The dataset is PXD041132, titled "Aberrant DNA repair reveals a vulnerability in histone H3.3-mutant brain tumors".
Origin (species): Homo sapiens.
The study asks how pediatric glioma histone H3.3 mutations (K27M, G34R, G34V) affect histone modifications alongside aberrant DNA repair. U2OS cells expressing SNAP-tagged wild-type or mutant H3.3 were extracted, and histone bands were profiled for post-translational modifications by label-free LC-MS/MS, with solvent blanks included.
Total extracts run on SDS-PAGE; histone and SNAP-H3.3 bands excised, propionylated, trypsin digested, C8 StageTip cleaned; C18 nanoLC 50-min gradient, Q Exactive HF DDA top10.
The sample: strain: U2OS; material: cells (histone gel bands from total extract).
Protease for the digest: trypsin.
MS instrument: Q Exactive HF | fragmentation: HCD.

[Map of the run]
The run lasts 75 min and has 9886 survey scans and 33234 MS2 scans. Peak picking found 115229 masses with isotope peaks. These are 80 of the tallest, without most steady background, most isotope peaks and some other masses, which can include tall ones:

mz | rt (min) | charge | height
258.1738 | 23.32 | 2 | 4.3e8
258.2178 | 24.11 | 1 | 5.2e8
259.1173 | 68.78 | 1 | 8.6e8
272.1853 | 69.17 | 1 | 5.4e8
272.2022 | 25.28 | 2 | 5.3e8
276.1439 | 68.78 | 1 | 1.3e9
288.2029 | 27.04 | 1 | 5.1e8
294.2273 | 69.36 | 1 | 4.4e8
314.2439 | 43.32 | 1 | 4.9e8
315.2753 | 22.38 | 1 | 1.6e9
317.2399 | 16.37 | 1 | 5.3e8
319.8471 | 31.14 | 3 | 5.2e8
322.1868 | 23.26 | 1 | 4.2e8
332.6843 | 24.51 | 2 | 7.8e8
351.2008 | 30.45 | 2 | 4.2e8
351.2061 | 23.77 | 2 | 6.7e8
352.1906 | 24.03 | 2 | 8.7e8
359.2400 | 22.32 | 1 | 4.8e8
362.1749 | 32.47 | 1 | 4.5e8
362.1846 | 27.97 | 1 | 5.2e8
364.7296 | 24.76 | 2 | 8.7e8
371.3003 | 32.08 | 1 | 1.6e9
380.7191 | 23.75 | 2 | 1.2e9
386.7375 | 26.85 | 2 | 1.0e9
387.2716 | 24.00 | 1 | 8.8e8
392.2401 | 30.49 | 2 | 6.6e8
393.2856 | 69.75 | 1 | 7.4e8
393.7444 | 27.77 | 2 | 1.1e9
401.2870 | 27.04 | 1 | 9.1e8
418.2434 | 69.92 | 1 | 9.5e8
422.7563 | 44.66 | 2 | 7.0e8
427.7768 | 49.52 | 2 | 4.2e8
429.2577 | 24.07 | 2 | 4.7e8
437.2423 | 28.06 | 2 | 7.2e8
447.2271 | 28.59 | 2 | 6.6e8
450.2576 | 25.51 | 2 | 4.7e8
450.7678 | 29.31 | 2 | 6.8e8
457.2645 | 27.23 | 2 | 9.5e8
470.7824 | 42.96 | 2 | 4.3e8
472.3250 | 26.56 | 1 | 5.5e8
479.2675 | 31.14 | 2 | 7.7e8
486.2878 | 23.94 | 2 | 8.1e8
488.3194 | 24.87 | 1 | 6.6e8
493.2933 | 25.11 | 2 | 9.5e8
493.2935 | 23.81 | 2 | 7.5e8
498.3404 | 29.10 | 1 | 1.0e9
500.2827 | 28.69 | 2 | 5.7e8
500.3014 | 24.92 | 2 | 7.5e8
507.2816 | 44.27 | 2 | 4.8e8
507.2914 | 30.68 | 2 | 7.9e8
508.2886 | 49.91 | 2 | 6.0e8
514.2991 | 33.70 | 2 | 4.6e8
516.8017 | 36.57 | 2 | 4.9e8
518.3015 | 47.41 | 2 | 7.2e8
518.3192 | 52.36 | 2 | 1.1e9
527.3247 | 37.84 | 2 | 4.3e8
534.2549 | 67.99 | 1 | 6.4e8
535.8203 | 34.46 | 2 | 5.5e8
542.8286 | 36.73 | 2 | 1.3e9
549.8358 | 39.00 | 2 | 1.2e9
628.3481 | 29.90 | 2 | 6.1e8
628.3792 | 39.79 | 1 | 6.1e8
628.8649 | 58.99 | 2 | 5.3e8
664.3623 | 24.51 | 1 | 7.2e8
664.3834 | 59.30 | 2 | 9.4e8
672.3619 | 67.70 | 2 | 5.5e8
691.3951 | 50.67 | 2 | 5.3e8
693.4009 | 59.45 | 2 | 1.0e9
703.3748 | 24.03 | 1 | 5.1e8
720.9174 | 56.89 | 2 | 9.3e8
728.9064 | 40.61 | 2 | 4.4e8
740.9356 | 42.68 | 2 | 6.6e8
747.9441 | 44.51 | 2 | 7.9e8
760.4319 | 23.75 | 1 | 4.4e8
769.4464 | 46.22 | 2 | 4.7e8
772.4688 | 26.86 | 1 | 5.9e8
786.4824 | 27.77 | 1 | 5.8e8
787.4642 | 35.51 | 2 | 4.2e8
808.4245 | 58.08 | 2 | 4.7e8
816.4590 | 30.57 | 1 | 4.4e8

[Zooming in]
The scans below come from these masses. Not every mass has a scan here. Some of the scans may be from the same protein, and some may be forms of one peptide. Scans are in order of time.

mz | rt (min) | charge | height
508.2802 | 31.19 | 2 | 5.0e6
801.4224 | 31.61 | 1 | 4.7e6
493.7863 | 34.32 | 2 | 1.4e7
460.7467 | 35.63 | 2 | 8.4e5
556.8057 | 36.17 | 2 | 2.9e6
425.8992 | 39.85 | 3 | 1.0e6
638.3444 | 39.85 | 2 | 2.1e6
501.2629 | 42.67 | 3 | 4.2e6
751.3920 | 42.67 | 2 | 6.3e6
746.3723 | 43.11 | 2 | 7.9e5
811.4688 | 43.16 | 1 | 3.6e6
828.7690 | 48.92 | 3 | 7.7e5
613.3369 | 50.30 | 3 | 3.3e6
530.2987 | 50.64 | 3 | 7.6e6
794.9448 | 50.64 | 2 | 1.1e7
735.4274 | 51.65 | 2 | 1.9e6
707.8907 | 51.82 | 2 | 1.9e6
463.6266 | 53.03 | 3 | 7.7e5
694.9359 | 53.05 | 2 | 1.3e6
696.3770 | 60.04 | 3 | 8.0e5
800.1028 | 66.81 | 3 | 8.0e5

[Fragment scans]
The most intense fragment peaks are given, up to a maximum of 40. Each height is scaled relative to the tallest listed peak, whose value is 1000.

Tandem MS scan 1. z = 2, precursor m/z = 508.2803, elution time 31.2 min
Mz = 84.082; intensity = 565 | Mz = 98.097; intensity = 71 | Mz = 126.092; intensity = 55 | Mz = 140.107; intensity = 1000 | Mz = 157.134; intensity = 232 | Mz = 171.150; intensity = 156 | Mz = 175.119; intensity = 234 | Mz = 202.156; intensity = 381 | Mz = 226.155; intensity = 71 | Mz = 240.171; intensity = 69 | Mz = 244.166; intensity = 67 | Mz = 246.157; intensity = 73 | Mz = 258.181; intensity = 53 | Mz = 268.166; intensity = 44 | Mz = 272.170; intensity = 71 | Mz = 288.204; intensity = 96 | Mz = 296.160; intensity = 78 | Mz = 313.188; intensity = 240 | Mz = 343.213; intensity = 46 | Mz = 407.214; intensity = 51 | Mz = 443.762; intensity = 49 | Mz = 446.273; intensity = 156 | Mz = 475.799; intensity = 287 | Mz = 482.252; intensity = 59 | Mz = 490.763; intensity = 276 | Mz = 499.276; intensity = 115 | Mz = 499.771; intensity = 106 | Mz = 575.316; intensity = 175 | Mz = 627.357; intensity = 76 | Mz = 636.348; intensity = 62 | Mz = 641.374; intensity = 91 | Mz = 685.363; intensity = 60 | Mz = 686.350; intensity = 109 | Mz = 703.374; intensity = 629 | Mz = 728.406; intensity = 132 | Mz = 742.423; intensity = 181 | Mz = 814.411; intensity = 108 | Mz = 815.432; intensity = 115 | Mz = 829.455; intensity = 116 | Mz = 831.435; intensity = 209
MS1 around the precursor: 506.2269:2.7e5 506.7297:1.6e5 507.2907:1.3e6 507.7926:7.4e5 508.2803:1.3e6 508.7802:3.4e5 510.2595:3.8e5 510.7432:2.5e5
Top hit: K(prop)QQESLAR [85%]
From: 2-oxoisovalerate dehydrogenase subunit alpha, mitochondrial (BCKDHA, P12694)
Annotation:
y(1) +R: 175.119
y(2) +A: 246.157
y(4) +SL: 446.273
y(5) +E: 575.316
y(6) +Q: 703.374
y(7) +Q: 831.435
b(2) +K(prop)Q: 313.188
y(6)-H2O: 685.363
y(6)-NH3: 686.350
y(7)-NH3: 814.411
y(7)-H2O^2+: 407.214
b(2)-NH3: 296.160
a(1): 157.134
precursor-H2O^2+: 499.276
precursor-NH3^2+: 499.771

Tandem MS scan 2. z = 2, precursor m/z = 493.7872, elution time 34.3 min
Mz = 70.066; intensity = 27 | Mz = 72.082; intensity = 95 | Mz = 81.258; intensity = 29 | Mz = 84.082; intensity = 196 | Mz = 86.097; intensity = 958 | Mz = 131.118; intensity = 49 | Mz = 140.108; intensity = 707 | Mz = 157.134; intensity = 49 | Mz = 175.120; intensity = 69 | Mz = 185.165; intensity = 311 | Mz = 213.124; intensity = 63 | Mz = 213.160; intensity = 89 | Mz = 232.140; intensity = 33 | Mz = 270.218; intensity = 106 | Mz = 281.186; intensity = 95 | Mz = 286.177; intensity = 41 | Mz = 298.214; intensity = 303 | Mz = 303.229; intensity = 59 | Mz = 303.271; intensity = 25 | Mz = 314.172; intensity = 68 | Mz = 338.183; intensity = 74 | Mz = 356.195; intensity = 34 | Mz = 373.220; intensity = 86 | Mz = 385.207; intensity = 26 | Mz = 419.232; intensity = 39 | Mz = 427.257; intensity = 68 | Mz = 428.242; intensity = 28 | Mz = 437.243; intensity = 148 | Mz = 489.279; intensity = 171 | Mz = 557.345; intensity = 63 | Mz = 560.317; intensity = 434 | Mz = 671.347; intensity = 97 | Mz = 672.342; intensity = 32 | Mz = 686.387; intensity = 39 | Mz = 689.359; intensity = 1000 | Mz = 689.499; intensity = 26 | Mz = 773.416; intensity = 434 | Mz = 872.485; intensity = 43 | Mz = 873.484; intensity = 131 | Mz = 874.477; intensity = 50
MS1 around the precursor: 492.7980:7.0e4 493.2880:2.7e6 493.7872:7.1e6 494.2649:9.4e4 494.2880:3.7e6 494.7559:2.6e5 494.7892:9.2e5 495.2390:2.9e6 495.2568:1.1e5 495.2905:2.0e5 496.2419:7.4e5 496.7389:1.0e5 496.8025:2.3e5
Top hit: LK(prop)EAGTVGR [90%]
From: Ketosamine-3-kinase (FN3KRP, Q9HA64)
Annotation:
y(1) +R: 175.120
y(2) +G: 232.140
y(5) +GTV: 489.279
y(6) +A: 560.317
y(7) +E: 689.359
y(8) +K(prop): 873.484
y(8)^2+: 437.243
b(2) +LK(prop): 298.214
b(3) +E: 427.257
y(7)-H2O: 671.347
y(8)-H2O^2+: 428.242
b(2)-NH3: 281.186
a(2): 270.218
internal-K(prop)E-CO: 286.177
internal-K(prop)E: 314.172
internal-K(prop)EA: 385.207
imm V: 72.082
imm L/I: 86.097

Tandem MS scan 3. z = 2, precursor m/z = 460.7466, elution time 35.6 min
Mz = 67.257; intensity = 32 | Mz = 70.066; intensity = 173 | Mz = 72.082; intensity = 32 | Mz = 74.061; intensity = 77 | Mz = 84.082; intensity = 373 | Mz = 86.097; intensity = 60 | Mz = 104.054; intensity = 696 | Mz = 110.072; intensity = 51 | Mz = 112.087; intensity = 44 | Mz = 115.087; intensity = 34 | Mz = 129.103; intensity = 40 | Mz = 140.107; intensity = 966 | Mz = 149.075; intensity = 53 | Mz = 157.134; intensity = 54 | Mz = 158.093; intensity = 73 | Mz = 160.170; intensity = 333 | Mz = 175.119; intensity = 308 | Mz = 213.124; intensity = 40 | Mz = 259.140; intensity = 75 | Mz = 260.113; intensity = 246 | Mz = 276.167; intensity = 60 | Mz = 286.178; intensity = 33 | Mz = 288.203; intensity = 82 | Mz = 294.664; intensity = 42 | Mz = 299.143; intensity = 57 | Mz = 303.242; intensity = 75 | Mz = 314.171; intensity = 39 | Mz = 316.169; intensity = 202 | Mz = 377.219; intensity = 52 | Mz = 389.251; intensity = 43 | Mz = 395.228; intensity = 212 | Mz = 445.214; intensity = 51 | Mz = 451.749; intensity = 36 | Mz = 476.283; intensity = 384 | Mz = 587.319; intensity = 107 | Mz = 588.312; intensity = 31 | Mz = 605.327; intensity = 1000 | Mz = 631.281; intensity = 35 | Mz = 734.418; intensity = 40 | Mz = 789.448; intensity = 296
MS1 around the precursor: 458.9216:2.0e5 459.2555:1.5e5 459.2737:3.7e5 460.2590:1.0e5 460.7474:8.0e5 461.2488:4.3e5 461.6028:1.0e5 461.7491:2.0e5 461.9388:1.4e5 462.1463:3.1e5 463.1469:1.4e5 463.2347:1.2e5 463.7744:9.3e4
Top hit: MK(prop)ESITR [90%]
From: Filamin-C (FLNC, Q14315)
Annotation:
y(1) +R: 175.119
y(2) +T: 276.167
y(3) +I: 389.251
y(4) +S: 476.283
y(5) +E: 605.327
y(6) +K(prop): 789.448
y(6)^2+: 395.228
b(2) +MK(prop): 316.169
b(3) +E: 445.214
y(1)-NH3: 158.093
y(2)-NH3: 259.140
y(5)-H2O: 587.319
b(2)-NH3: 299.143
internal-K(prop)E-CO: 286.178
internal-K(prop)E: 314.171
imm T: 74.061
imm L/I: 86.097
imm M: 104.054
imm R-NH3: 112.087

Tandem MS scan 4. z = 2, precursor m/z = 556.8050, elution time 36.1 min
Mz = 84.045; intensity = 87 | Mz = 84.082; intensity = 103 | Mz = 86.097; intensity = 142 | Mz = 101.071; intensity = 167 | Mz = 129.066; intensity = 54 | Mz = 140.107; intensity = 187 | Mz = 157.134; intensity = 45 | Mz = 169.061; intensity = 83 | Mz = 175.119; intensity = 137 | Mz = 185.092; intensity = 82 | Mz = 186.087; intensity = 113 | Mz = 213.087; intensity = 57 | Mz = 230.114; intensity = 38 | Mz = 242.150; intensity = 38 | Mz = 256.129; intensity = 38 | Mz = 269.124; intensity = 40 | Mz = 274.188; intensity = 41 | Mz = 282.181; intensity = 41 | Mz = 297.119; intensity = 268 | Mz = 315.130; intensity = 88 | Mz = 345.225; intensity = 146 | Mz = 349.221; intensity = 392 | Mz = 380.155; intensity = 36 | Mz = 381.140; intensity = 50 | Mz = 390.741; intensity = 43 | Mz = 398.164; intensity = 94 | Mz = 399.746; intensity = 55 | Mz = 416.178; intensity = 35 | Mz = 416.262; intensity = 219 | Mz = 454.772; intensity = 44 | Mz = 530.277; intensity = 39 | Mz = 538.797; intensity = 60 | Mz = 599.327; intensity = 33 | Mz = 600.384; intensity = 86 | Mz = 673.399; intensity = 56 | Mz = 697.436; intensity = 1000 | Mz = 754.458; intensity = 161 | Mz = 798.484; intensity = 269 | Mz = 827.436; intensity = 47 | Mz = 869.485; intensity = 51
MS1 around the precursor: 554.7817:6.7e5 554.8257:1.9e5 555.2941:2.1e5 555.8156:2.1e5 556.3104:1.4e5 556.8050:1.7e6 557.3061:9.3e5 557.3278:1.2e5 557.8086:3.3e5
Top hit: EGQTPK(prop)AGLR [90%]
From: Neuroblast differentiation-associated protein AHNAK (AHNAK, Q09666)
Annotation:
y(1) +R: 175.119
y(3) +GL: 345.225
y(4) +A: 416.262
y(5) +K(prop): 600.384
y(6) +P: 697.436
y(6)^2+: 349.221
y(7) +T: 798.484
y(7)^2+: 399.746
b(3) +EGQ: 315.130
b(4) +T: 416.178
y(7)-H2O^2+: 390.741
y(8)-H2O^2+: 454.772
b(2)-H2O: 169.061
b(3)-H2O: 297.119
b(4)-H2O: 398.164
internal-AG: 129.066
internal-GQ: 186.087
internal-QT: 230.114
internal-AGL: 242.150
internal-PK(prop): 282.181
imm E-H2O: 84.045
imm L/I: 86.097
imm Q: 101.071

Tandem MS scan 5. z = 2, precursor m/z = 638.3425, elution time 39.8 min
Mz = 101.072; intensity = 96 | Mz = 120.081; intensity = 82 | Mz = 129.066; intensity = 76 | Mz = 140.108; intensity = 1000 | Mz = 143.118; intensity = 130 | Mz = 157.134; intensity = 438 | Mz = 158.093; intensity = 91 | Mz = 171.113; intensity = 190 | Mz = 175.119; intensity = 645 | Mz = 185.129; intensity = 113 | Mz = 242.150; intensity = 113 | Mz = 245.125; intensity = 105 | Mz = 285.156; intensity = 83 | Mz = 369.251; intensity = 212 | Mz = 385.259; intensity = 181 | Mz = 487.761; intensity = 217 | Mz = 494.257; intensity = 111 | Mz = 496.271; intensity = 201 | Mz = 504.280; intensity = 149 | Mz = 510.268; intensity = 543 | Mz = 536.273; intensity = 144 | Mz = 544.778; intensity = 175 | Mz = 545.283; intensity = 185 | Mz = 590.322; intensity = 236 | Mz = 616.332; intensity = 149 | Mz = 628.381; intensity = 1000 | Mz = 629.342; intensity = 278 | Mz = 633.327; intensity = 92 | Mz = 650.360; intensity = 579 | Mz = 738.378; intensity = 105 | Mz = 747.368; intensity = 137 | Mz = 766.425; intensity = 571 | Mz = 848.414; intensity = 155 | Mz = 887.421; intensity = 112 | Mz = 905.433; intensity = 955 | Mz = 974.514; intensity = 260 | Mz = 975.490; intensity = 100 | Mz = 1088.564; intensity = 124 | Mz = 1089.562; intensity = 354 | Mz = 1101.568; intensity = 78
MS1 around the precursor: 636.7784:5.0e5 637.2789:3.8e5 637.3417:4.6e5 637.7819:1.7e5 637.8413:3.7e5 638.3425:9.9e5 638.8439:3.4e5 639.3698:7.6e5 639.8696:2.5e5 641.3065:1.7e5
Top hit: VANPRLDTFSR [99%]
From: DNA-directed RNA polymerases I and III subunit RPAC1 (POLR1C, O15160)
Annotation:
y(1) +R: 175.119
y(4) +TFS: 510.268
y(6) +LD: 738.378
y(8)^2+ +PR: 496.271
b(2) +VA: 171.113
b(3) +N: 285.156
b(7): 766.425
b(10) +TFS: 1101.568
y(1)-NH3: 158.093
y(2)-NH3: 245.125
y(8)-NH3: 974.514
y(8)-NH3^2+: 487.761
y(9)-NH3^2+: 544.778
a(2): 143.118
precursor-H2O^2+: 629.342
imm F: 120.081
y(9)-NH3^2+ 13C: 545.283

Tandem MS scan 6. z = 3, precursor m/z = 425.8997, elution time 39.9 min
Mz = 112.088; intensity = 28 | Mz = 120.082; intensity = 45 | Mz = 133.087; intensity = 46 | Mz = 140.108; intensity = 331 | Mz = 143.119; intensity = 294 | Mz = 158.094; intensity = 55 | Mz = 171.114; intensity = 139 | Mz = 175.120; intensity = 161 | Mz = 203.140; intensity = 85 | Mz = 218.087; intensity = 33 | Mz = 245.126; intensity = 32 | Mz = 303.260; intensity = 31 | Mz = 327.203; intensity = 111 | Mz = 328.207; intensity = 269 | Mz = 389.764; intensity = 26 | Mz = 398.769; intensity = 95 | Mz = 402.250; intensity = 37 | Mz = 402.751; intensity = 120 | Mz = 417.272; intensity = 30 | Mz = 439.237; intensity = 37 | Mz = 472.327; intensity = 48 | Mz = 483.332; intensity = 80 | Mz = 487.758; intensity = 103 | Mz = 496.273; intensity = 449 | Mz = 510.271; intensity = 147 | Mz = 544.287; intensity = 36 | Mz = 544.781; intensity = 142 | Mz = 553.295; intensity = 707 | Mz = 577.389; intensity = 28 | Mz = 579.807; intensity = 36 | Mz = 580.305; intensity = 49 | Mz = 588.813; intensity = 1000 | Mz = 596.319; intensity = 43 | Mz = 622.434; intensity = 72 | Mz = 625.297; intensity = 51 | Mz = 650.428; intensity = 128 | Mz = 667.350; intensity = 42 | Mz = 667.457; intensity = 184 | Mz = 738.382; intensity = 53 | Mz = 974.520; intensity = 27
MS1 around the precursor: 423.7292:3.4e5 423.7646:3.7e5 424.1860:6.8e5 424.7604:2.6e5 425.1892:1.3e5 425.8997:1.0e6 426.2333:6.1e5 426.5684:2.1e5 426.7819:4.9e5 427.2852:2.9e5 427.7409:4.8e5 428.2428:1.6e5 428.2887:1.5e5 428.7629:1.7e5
Same neutral mass as scan 5, in a different charge state and at about the same time. Shared peaks include scan 5's b(2), y(1), y(4), y(6) and y(8)^2+.
Top hit: VANPRLDTFSR [99%]
From: DNA-directed RNA polymerases I and III subunit RPAC1 (POLR1C, O15160)
Annotation:
y(1) +R: 175.120
y(4) +TFS: 510.271
y(5) +D: 625.297
y(6) +L: 738.382
y(8)^2+ +PR: 496.273
y(9)^2+ +N: 553.295
y(10)^2+ +A: 588.813
b(2) +VA: 171.114
y(1)-NH3: 158.094
y(2)-NH3: 245.126
y(7)-NH3^2+: 439.237
y(8)-NH3: 974.520
y(8)-NH3^2+: 487.758
y(9)-H2O^2+: 544.287
y(9)-NH3^2+: 544.781
y(10)-H2O^2+: 579.807
y(10)-NH3^2+: 580.305
a(2): 143.119
imm R-NH3: 112.088
imm F: 120.082

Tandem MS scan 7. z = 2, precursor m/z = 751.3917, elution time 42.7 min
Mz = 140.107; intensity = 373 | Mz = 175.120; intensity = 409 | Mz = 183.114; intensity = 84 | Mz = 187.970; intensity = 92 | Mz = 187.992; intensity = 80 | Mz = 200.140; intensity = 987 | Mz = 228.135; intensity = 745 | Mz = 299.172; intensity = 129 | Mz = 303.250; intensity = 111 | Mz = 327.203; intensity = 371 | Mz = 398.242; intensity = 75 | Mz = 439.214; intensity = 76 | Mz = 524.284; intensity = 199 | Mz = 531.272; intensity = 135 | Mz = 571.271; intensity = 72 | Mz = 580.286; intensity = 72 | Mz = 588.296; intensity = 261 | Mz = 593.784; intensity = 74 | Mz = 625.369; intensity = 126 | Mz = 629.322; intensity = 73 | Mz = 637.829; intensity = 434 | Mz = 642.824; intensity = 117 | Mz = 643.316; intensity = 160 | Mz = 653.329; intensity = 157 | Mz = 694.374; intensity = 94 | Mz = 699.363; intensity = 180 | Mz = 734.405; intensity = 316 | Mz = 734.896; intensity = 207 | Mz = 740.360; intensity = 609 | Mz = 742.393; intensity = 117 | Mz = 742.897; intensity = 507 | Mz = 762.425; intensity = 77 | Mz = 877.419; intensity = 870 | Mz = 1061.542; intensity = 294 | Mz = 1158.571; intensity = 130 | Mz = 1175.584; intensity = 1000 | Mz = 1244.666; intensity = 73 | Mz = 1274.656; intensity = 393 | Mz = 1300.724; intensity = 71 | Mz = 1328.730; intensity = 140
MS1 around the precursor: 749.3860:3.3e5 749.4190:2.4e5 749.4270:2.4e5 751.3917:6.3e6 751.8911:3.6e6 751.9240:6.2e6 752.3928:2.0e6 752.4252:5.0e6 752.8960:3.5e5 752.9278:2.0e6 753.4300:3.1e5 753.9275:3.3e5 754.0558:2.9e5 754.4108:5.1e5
Top hit: NLVNK(prop)HSETFTR [90%]
From: COP9 signalosome complex subunit 3 (COPS3, Q9UNS2)
Annotation:
y(1) +R: 175.120
y(4) +TFT: 524.284
y(5) +E: 653.329
y(6) +S: 740.360
y(7) +H: 877.419
y(7)^2+: 439.214
y(8) +K(prop): 1061.542
y(8)^2+: 531.272
y(9) +N: 1175.584
y(9)^2+: 588.296
y(10) +V: 1274.656
y(10)^2+: 637.829
y(11)^2+ +L: 694.374
b(2) +NL: 228.135
b(3) +V: 327.203
b(5) +NK(prop): 625.369
b(6) +H: 762.425
y(10)-NH3^2+: 629.322
a(2): 200.140
precursor-H2O^2+: 742.393
internal-NK(prop): 299.172
internal-VNK(prop): 398.242

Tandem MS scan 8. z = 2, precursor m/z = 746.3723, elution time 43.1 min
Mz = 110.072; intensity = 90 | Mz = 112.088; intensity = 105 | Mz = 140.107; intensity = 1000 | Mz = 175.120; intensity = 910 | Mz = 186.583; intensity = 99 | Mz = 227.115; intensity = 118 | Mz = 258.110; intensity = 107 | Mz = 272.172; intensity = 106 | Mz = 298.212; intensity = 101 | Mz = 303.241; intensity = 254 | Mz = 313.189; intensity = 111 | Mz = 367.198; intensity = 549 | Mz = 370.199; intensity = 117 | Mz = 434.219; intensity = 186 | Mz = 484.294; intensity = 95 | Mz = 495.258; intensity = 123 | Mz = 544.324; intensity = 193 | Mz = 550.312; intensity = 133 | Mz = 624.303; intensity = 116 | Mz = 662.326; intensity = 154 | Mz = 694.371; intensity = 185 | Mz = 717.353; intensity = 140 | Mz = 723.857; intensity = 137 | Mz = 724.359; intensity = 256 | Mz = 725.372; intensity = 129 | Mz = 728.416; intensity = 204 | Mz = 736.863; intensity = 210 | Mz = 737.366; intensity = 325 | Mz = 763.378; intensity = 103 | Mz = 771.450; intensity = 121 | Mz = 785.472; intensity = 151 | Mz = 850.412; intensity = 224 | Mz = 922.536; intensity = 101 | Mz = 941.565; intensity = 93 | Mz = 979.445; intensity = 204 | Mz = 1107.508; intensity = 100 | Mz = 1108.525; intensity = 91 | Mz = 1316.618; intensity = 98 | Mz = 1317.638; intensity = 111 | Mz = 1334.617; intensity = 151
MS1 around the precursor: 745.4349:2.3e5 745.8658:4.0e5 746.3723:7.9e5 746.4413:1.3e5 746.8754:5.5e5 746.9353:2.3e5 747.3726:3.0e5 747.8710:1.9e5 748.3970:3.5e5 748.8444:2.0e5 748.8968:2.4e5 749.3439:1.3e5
Top hit: SRMNSLEMTPAVR [35%]
From: Heme oxygenase 1 (HMOX1, P09601), if the peptide is right
Annotation:
y(1) +R: 175.120
b(12): 1317.638
b(2)-NH3: 227.115
precursor-H2O^2+: 737.366
imm R-NH3: 112.088

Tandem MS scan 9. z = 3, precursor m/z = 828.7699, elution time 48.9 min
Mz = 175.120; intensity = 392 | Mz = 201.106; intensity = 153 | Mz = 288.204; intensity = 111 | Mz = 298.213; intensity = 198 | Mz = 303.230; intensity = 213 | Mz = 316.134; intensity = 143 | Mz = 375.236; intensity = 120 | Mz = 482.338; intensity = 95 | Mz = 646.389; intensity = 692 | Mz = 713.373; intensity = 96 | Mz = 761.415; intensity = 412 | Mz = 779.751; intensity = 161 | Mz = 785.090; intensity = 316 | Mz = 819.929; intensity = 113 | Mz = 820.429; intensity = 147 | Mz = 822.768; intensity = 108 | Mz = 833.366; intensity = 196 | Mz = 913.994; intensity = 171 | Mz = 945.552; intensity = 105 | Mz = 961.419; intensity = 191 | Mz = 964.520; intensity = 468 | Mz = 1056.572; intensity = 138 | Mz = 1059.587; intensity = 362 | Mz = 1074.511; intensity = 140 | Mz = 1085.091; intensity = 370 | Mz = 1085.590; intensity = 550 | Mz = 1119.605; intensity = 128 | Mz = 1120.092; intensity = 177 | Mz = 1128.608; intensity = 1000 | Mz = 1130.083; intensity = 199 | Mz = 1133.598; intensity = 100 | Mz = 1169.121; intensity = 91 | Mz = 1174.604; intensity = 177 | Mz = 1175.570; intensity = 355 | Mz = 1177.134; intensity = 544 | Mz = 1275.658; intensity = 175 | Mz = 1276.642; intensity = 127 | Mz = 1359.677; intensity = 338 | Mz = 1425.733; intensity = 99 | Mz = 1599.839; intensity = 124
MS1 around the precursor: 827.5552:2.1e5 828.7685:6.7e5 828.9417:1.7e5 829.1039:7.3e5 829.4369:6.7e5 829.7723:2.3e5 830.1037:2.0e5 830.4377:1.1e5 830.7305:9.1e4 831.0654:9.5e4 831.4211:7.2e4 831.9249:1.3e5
Top hit: MPSGK(prop)TARPNITDNK(prop)DGTITVR [90%]
From: Filamin-C (FLNC, Q14315)
Annotation:
y(1) +R: 175.120
y(3) +TV: 375.236
y(6) +GTI: 646.389
y(7) +D: 761.415
y(8) +K(prop): 945.552
y(9) +N: 1059.587
y(10) +D: 1174.604
y(11) +T: 1275.658
y(14) +PNI: 1599.839
y(16)^2+ +AR: 913.994
y(17)^2+ +T: 964.520
y(18)^2+ +K(prop): 1056.572
y(19)^2+ +G: 1085.091
y(20)^2+ +S: 1128.608
y(21)^2+ +P: 1177.134
y(21)^3+: 785.090
b(3) +MPS: 316.134
b(13): 1425.733
b(13)^2+: 713.373
y(20)-H2O^2+: 1119.605
y(20)-NH3^2+: 1120.092
a(2): 201.106
precursor-H2O^3+: 822.768
y(19)^2+ 13C: 1085.590

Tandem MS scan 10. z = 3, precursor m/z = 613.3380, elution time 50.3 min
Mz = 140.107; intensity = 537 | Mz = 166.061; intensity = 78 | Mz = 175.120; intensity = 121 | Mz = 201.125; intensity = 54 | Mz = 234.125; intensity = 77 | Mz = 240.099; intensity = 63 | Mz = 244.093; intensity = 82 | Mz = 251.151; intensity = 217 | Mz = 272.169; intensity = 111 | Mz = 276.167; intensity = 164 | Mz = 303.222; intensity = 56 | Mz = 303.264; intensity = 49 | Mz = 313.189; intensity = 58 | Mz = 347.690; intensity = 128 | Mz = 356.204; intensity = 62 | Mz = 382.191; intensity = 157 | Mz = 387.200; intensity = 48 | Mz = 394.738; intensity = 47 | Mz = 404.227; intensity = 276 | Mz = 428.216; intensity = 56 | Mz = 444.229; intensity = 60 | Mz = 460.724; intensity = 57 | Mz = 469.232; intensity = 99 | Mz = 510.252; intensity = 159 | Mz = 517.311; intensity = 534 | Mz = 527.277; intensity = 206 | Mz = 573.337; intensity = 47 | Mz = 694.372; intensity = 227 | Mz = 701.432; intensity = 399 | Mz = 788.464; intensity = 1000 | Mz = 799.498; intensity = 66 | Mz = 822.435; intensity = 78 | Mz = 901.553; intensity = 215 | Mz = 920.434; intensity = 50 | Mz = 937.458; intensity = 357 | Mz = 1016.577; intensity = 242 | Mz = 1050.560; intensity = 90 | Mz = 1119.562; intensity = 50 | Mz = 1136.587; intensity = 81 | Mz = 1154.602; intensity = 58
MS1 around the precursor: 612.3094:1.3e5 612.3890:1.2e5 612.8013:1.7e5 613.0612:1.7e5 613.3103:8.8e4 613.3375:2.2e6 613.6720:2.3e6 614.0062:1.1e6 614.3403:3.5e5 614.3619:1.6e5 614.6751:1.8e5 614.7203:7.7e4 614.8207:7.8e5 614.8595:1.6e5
Top hit: IHMQK(prop)QDLSK(prop)LQTR [90%]
From: Ribosome production factor 2 homolog (RPF2, Q9H7B2)
Annotation:
y(1) +R: 175.120
y(2) +T: 276.167
y(3) +Q: 404.227
y(4) +L: 517.311
y(5) +K(prop): 701.432
y(6) +S: 788.464
y(6)^2+: 394.738
y(7) +L: 901.553
y(8) +D: 1016.577
b(2) +IH: 251.151
b(3) +M: 382.191
b(4) +Q: 510.252
b(5) +K(prop): 694.372
b(5)^2+: 347.690
b(6) +Q: 822.435
b(7) +D: 937.458
b(7)^2+: 469.232
y(3)-NH3: 387.200
b(7)-NH3: 920.434
b(7)-NH3^2+: 460.724
b(9)-H2O: 1119.562
internal-LS: 201.125
internal-QD: 244.093
internal-QK(prop): 313.189
internal-K(prop)QD: 428.216
internal-MQK(prop): 444.229

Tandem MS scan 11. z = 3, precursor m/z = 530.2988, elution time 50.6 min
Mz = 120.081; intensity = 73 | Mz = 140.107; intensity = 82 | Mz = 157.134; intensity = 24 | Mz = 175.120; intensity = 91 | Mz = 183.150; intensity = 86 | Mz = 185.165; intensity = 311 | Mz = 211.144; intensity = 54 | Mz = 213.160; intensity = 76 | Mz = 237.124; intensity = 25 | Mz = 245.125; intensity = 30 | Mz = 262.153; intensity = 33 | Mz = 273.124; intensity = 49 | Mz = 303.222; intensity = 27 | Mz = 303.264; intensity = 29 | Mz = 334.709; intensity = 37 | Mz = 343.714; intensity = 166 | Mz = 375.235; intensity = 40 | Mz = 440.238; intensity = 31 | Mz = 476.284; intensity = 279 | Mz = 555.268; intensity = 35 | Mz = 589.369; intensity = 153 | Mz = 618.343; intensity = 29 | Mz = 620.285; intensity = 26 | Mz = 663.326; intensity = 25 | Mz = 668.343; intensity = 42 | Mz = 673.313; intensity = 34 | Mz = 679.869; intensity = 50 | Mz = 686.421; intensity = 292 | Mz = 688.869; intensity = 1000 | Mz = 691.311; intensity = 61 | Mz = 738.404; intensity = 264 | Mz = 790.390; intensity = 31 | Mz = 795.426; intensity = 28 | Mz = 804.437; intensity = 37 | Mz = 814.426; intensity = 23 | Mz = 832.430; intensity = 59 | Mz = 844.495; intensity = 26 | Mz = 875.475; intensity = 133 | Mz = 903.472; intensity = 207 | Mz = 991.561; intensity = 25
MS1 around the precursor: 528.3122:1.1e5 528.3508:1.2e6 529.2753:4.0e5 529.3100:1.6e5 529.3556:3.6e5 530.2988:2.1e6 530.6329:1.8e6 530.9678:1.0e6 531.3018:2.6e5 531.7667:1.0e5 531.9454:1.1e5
Top hit: LVGGRDFSAPLTISR [99%]
From: PDZ and LIM domain protein 4 (PDLIM4, P50479)
Annotation:
y(1) +R: 175.120
y(2) +S: 262.153
y(3) +I: 375.235
y(4) +T: 476.284
y(5) +L: 589.369
y(6) +P: 686.421
y(6)^2+: 343.714
y(8) +SA: 844.495
y(9) +F: 991.561
y(13)^2+: 688.869
y(14)^2+ +V: 738.404
b(2) +LV: 213.160
b(8): 832.430
b(9) +A: 903.472
y(2)-NH3: 245.125
y(6)-H2O^2+: 334.709
y(13)-H2O^2+: 679.869
b(8)-H2O: 814.426
a(2): 185.165
a(8): 804.437
a(9): 875.475
internal-PL-CO: 183.150
internal-PL: 211.144
imm F: 120.081

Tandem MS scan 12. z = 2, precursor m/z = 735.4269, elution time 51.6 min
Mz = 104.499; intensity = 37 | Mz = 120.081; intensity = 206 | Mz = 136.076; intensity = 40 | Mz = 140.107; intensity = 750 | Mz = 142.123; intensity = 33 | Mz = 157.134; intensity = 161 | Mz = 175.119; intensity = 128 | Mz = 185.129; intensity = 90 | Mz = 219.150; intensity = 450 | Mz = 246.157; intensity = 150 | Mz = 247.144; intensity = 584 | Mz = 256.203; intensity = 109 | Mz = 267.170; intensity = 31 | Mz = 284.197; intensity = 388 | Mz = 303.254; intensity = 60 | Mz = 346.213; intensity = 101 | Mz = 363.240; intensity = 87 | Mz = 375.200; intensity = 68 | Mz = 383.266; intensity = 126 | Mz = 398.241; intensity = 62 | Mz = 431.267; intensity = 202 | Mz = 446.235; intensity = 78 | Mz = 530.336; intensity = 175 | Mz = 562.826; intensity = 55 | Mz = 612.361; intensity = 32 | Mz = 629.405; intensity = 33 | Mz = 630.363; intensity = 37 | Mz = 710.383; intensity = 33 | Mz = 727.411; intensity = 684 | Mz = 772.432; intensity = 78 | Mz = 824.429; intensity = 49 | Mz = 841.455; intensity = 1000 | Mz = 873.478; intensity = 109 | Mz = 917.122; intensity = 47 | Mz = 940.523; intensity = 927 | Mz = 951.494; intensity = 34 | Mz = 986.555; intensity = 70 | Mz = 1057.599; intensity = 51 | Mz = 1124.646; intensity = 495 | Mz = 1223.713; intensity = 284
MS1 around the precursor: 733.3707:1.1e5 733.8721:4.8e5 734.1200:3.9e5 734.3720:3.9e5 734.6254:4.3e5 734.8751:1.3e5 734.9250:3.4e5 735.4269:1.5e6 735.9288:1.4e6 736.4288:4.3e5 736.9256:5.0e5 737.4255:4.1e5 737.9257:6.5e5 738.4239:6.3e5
Top hit: VFVK(prop)VNPK(prop)AEAR [90%]
From: Ketosamine-3-kinase (FN3KRP, Q9HA64)
Annotation:
y(1) +R: 175.119
y(2) +A: 246.157
y(3) +E: 375.200
y(4) +A: 446.235
y(5) +K(prop): 630.363
y(6) +P: 727.411
y(7) +N: 841.455
y(8) +V: 940.523
y(9) +K(prop): 1124.646
y(9)^2+: 562.826
y(10) +V: 1223.713
y(10)^2+: 612.361
b(2) +VF: 247.144
b(3) +V: 346.213
b(4) +K(prop): 530.336
b(5) +V: 629.405
y(6)-NH3: 710.383
y(7)-NH3: 824.429
a(2): 219.150
internal-VK(prop)-CO: 256.203
internal-VK(prop): 284.197
internal-VK(prop)V: 383.266
internal-K(prop)VN: 398.241
internal-FVK(prop): 431.267
imm F: 120.081

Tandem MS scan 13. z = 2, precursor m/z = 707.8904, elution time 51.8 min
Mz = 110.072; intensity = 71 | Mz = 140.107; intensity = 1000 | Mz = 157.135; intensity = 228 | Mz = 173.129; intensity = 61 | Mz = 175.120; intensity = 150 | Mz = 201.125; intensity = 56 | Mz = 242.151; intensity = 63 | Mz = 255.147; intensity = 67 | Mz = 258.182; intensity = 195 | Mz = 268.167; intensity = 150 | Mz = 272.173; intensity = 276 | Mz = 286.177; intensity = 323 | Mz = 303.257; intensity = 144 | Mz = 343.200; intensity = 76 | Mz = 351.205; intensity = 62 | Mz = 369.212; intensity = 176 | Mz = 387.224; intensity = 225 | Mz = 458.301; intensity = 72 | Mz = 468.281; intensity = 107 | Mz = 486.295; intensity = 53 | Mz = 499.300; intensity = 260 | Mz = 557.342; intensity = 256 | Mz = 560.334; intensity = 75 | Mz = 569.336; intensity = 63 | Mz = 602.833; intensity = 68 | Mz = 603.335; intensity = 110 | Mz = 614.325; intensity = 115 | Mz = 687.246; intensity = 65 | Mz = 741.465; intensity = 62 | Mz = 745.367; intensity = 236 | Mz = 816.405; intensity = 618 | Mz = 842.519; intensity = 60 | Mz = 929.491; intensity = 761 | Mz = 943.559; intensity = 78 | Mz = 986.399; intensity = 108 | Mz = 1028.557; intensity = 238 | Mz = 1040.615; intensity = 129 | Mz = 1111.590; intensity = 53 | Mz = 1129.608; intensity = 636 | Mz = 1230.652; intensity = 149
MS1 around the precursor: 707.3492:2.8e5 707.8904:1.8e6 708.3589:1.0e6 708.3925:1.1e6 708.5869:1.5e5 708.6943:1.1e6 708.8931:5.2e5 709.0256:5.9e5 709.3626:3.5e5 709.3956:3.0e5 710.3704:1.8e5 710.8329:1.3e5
Top hit: K(prop)TTVLAMDQVPR [85%]
From: NAD(P) transhydrogenase, mitochondrial (NNT, Q13423)
Annotation:
y(1) +R: 175.120
y(2) +P: 272.173
y(4) +QV: 499.300
y(5) +D: 614.325
y(6) +M: 745.367
y(7) +A: 816.405
y(8) +L: 929.491
y(9) +V: 1028.557
y(10) +T: 1129.608
y(11) +T: 1230.652
b(2) +K(prop)T: 286.177
b(3) +T: 387.224
b(4) +V: 486.295
y(2)-NH3: 255.147
y(10)-H2O: 1111.590
b(2)-H2O: 268.167
b(3)-H2O: 369.212
b(4)-H2O: 468.281
a(1): 157.135
a(2): 258.182
a(4): 458.301
internal-TV-CO: 173.129
internal-TV: 201.125

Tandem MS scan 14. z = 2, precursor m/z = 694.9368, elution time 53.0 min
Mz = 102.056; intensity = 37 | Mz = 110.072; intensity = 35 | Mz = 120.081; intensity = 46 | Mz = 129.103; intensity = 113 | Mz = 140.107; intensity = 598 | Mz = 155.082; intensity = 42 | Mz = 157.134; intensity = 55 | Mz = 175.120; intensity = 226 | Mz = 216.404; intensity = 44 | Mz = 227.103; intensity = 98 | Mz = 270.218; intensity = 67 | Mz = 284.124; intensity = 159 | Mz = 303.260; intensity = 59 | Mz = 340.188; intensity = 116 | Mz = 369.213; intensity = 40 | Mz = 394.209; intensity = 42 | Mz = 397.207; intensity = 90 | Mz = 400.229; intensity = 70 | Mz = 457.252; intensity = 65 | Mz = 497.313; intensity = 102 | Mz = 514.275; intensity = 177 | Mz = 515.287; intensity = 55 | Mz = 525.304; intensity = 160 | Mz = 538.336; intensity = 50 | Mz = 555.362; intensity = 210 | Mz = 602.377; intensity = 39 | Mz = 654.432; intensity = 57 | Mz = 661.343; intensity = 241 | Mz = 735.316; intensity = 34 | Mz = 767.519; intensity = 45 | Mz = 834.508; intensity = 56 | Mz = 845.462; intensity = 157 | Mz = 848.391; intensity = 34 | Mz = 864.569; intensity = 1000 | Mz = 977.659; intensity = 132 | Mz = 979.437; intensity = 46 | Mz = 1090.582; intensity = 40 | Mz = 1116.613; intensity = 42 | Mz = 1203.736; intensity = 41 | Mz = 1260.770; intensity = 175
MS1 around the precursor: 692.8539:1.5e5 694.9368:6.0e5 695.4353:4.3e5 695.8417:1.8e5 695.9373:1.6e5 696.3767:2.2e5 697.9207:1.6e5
Top hit: KGPELPLVPVK(prop)R [90%]
From: U5 small nuclear ribonucleoprotein 40 kDa protein (SNRNP40, Q96DI7)
Annotation:
y(1) +R: 175.120
y(4) +PVK(prop): 555.362
y(5) +V: 654.432
y(6) +L: 767.519
y(7) +P: 864.569
y(8) +L: 977.659
y(10)^2+ +PE: 602.377
y(11) +G: 1260.770
b(5): 525.304
b(8) +PLV: 834.508
y(4)-NH3: 538.336
b(4)-H2O: 394.209
a(5): 497.313
internal-GP: 155.082
internal-PE: 227.103
internal-GPE: 284.124
internal-PEL: 340.188
internal-GPEL: 397.207
imm E: 102.056

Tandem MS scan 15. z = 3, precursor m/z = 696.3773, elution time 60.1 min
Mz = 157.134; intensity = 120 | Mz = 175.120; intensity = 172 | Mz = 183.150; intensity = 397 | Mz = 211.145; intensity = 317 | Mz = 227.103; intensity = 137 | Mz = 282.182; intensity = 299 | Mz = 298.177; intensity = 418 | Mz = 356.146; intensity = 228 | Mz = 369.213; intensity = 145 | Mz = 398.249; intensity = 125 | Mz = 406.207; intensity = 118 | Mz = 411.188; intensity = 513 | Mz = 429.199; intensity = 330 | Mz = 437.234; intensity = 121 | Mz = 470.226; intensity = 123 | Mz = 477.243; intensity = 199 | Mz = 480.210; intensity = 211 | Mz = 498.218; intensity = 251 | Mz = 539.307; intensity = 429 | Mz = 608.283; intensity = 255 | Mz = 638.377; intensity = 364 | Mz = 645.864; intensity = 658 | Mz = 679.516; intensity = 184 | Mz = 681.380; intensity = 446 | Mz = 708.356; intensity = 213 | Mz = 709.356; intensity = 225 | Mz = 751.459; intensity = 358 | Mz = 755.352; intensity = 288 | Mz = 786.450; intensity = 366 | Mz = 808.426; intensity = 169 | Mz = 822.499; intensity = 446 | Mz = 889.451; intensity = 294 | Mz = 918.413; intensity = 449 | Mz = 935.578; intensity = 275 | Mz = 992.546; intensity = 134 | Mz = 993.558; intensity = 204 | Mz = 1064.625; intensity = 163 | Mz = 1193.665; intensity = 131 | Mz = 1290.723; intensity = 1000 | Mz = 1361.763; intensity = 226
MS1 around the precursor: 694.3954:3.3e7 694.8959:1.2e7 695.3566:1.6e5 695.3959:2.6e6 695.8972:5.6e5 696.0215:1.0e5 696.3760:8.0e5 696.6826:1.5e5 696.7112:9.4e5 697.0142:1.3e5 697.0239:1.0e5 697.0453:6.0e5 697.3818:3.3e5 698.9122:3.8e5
Top hit: EDK(prop)SPIAPEELALVHNLR [90%]
From: Small ribosomal subunit protein mS29 (DAP3, P51398)
Annotation:
y(1) +R: 175.120
y(4) +HNL: 539.307
y(5) +V: 638.377
y(6) +L: 751.459
y(7) +A: 822.499
y(8) +L: 935.578
y(9) +E: 1064.625
y(10) +E: 1193.665
y(11) +P: 1290.723
y(11)^2+: 645.864
y(12) +A: 1361.763
y(12)^2+: 681.380
y(14)^2+ +PI: 786.450
b(3) +EDK(prop): 429.199
b(3)-H2O: 411.188
b(4)-H2O: 498.218
b(6)-H2O: 708.356
internal-PI-CO: 183.150
internal-PI: 211.145
internal-PE: 227.103
internal-PIA: 282.182
internal-SPI: 298.177
internal-PEE: 356.146
internal-K(prop)SP: 369.213

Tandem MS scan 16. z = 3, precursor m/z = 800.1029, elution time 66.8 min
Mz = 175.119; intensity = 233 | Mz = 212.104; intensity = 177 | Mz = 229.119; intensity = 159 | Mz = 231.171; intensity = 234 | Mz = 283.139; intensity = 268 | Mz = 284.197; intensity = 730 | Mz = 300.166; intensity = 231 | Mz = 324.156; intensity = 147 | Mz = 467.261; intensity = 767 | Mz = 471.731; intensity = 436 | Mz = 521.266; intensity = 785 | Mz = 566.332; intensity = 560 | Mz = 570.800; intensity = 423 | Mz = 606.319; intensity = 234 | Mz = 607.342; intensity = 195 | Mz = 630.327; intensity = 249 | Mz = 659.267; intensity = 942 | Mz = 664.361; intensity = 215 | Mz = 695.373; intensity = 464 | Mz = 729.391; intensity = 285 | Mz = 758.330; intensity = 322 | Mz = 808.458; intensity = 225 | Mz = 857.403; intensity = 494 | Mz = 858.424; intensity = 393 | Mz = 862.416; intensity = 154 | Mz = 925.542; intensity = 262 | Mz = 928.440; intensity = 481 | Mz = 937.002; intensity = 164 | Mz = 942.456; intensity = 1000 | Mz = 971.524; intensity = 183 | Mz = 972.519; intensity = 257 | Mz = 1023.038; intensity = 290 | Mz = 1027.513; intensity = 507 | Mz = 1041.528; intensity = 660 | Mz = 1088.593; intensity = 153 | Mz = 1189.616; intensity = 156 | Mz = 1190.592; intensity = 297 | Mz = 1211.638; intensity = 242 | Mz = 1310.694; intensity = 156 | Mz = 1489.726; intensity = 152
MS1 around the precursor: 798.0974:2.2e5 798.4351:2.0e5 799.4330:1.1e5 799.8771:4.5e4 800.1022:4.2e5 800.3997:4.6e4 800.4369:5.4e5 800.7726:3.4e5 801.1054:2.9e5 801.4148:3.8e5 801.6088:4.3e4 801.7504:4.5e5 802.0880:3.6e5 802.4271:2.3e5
Top hit: VK(prop)PPEGYDVVAVYPNAK(prop)VELV [85%]
From: PDZ and LIM domain protein 4 (PDLIM4, P50479)
Annotation:
y(2) +LV: 231.171
y(8): 925.542
y(9) +Y: 1088.593
b(2) +VK(prop): 284.197
b(5) +PPE: 607.342
b(6) +G: 664.361
b(8) +YD: 942.456
b(8)^2+: 471.731
b(9) +V: 1041.528
b(9)^2+: 521.266
b(10)^2+ +V: 570.800
b(11) +A: 1211.638
b(11)^2+: 606.319
b(12) +V: 1310.694
internal-PN: 212.104
internal-VE: 229.119
internal-PNA: 283.139
internal-PPE: 324.156
internal-PNAK(prop): 467.261
internal-PNAK(prop)V: 566.332
internal-PPEGYD: 659.267
internal-PNAK(prop)VE: 695.373

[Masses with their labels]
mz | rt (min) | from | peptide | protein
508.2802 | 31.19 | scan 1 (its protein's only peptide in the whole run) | K(prop)QQESLAR | BCKDHA (rests on one peptide)
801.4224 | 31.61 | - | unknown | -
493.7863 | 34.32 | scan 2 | LK(prop)EAGTVGR | FN3KRP
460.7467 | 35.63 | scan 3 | MK(prop)ESITR | FLNC
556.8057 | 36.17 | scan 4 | EGQTPK(prop)AGLR | AHNAK
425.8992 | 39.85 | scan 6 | VANPRLDTFSR | POLR1C
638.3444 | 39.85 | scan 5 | VANPRLDTFSR | POLR1C
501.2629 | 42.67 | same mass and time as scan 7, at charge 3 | NLVNK(prop)HSETFTR | COPS3
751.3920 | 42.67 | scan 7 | NLVNK(prop)HSETFTR | COPS3
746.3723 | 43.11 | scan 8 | SRMNSLEMTPAVR (only a guess) | HMOX1, if the peptide is right
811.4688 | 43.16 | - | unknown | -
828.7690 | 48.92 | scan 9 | MPSGK(prop)TARPNITDNK(prop)DGTITVR | FLNC
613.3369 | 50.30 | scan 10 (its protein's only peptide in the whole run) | IHMQK(prop)QDLSK(prop)LQTR | RPF2 (rests on one peptide)
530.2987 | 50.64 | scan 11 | LVGGRDFSAPLTISR | PDLIM4
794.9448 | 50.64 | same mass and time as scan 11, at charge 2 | LVGGRDFSAPLTISR | PDLIM4
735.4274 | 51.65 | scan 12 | VFVK(prop)VNPK(prop)AEAR | FN3KRP
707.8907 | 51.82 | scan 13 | K(prop)TTVLAMDQVPR | NNT
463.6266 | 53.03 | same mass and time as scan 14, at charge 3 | KGPELPLVPVK(prop)R | SNRNP40
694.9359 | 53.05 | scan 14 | KGPELPLVPVK(prop)R | SNRNP40
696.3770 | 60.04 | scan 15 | EDK(prop)SPIAPEELALVHNLR | DAP3
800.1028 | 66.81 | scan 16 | VK(prop)PPEGYDVVAVYPNAK(prop)VELV | PDLIM4

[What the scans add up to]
- Scans 2 and 12: 2 peptides of Ketosamine-3-kinase (FN3KRP, Q9HA64). These scans cover residues 38-49 and 122-130 of its 309 residues.
- Scans 3 and 9: 2 peptides of Filamin-C (FLNC, Q14315). These scans cover residues 1804-1825 and 2134-2140 of its 2725 residues.
- Scans 11 and 16: 2 peptides of PDZ and LIM domain protein 4 (PDLIM4, P50479). These scans cover residues 17-31 and 310-330 of its 330 residues.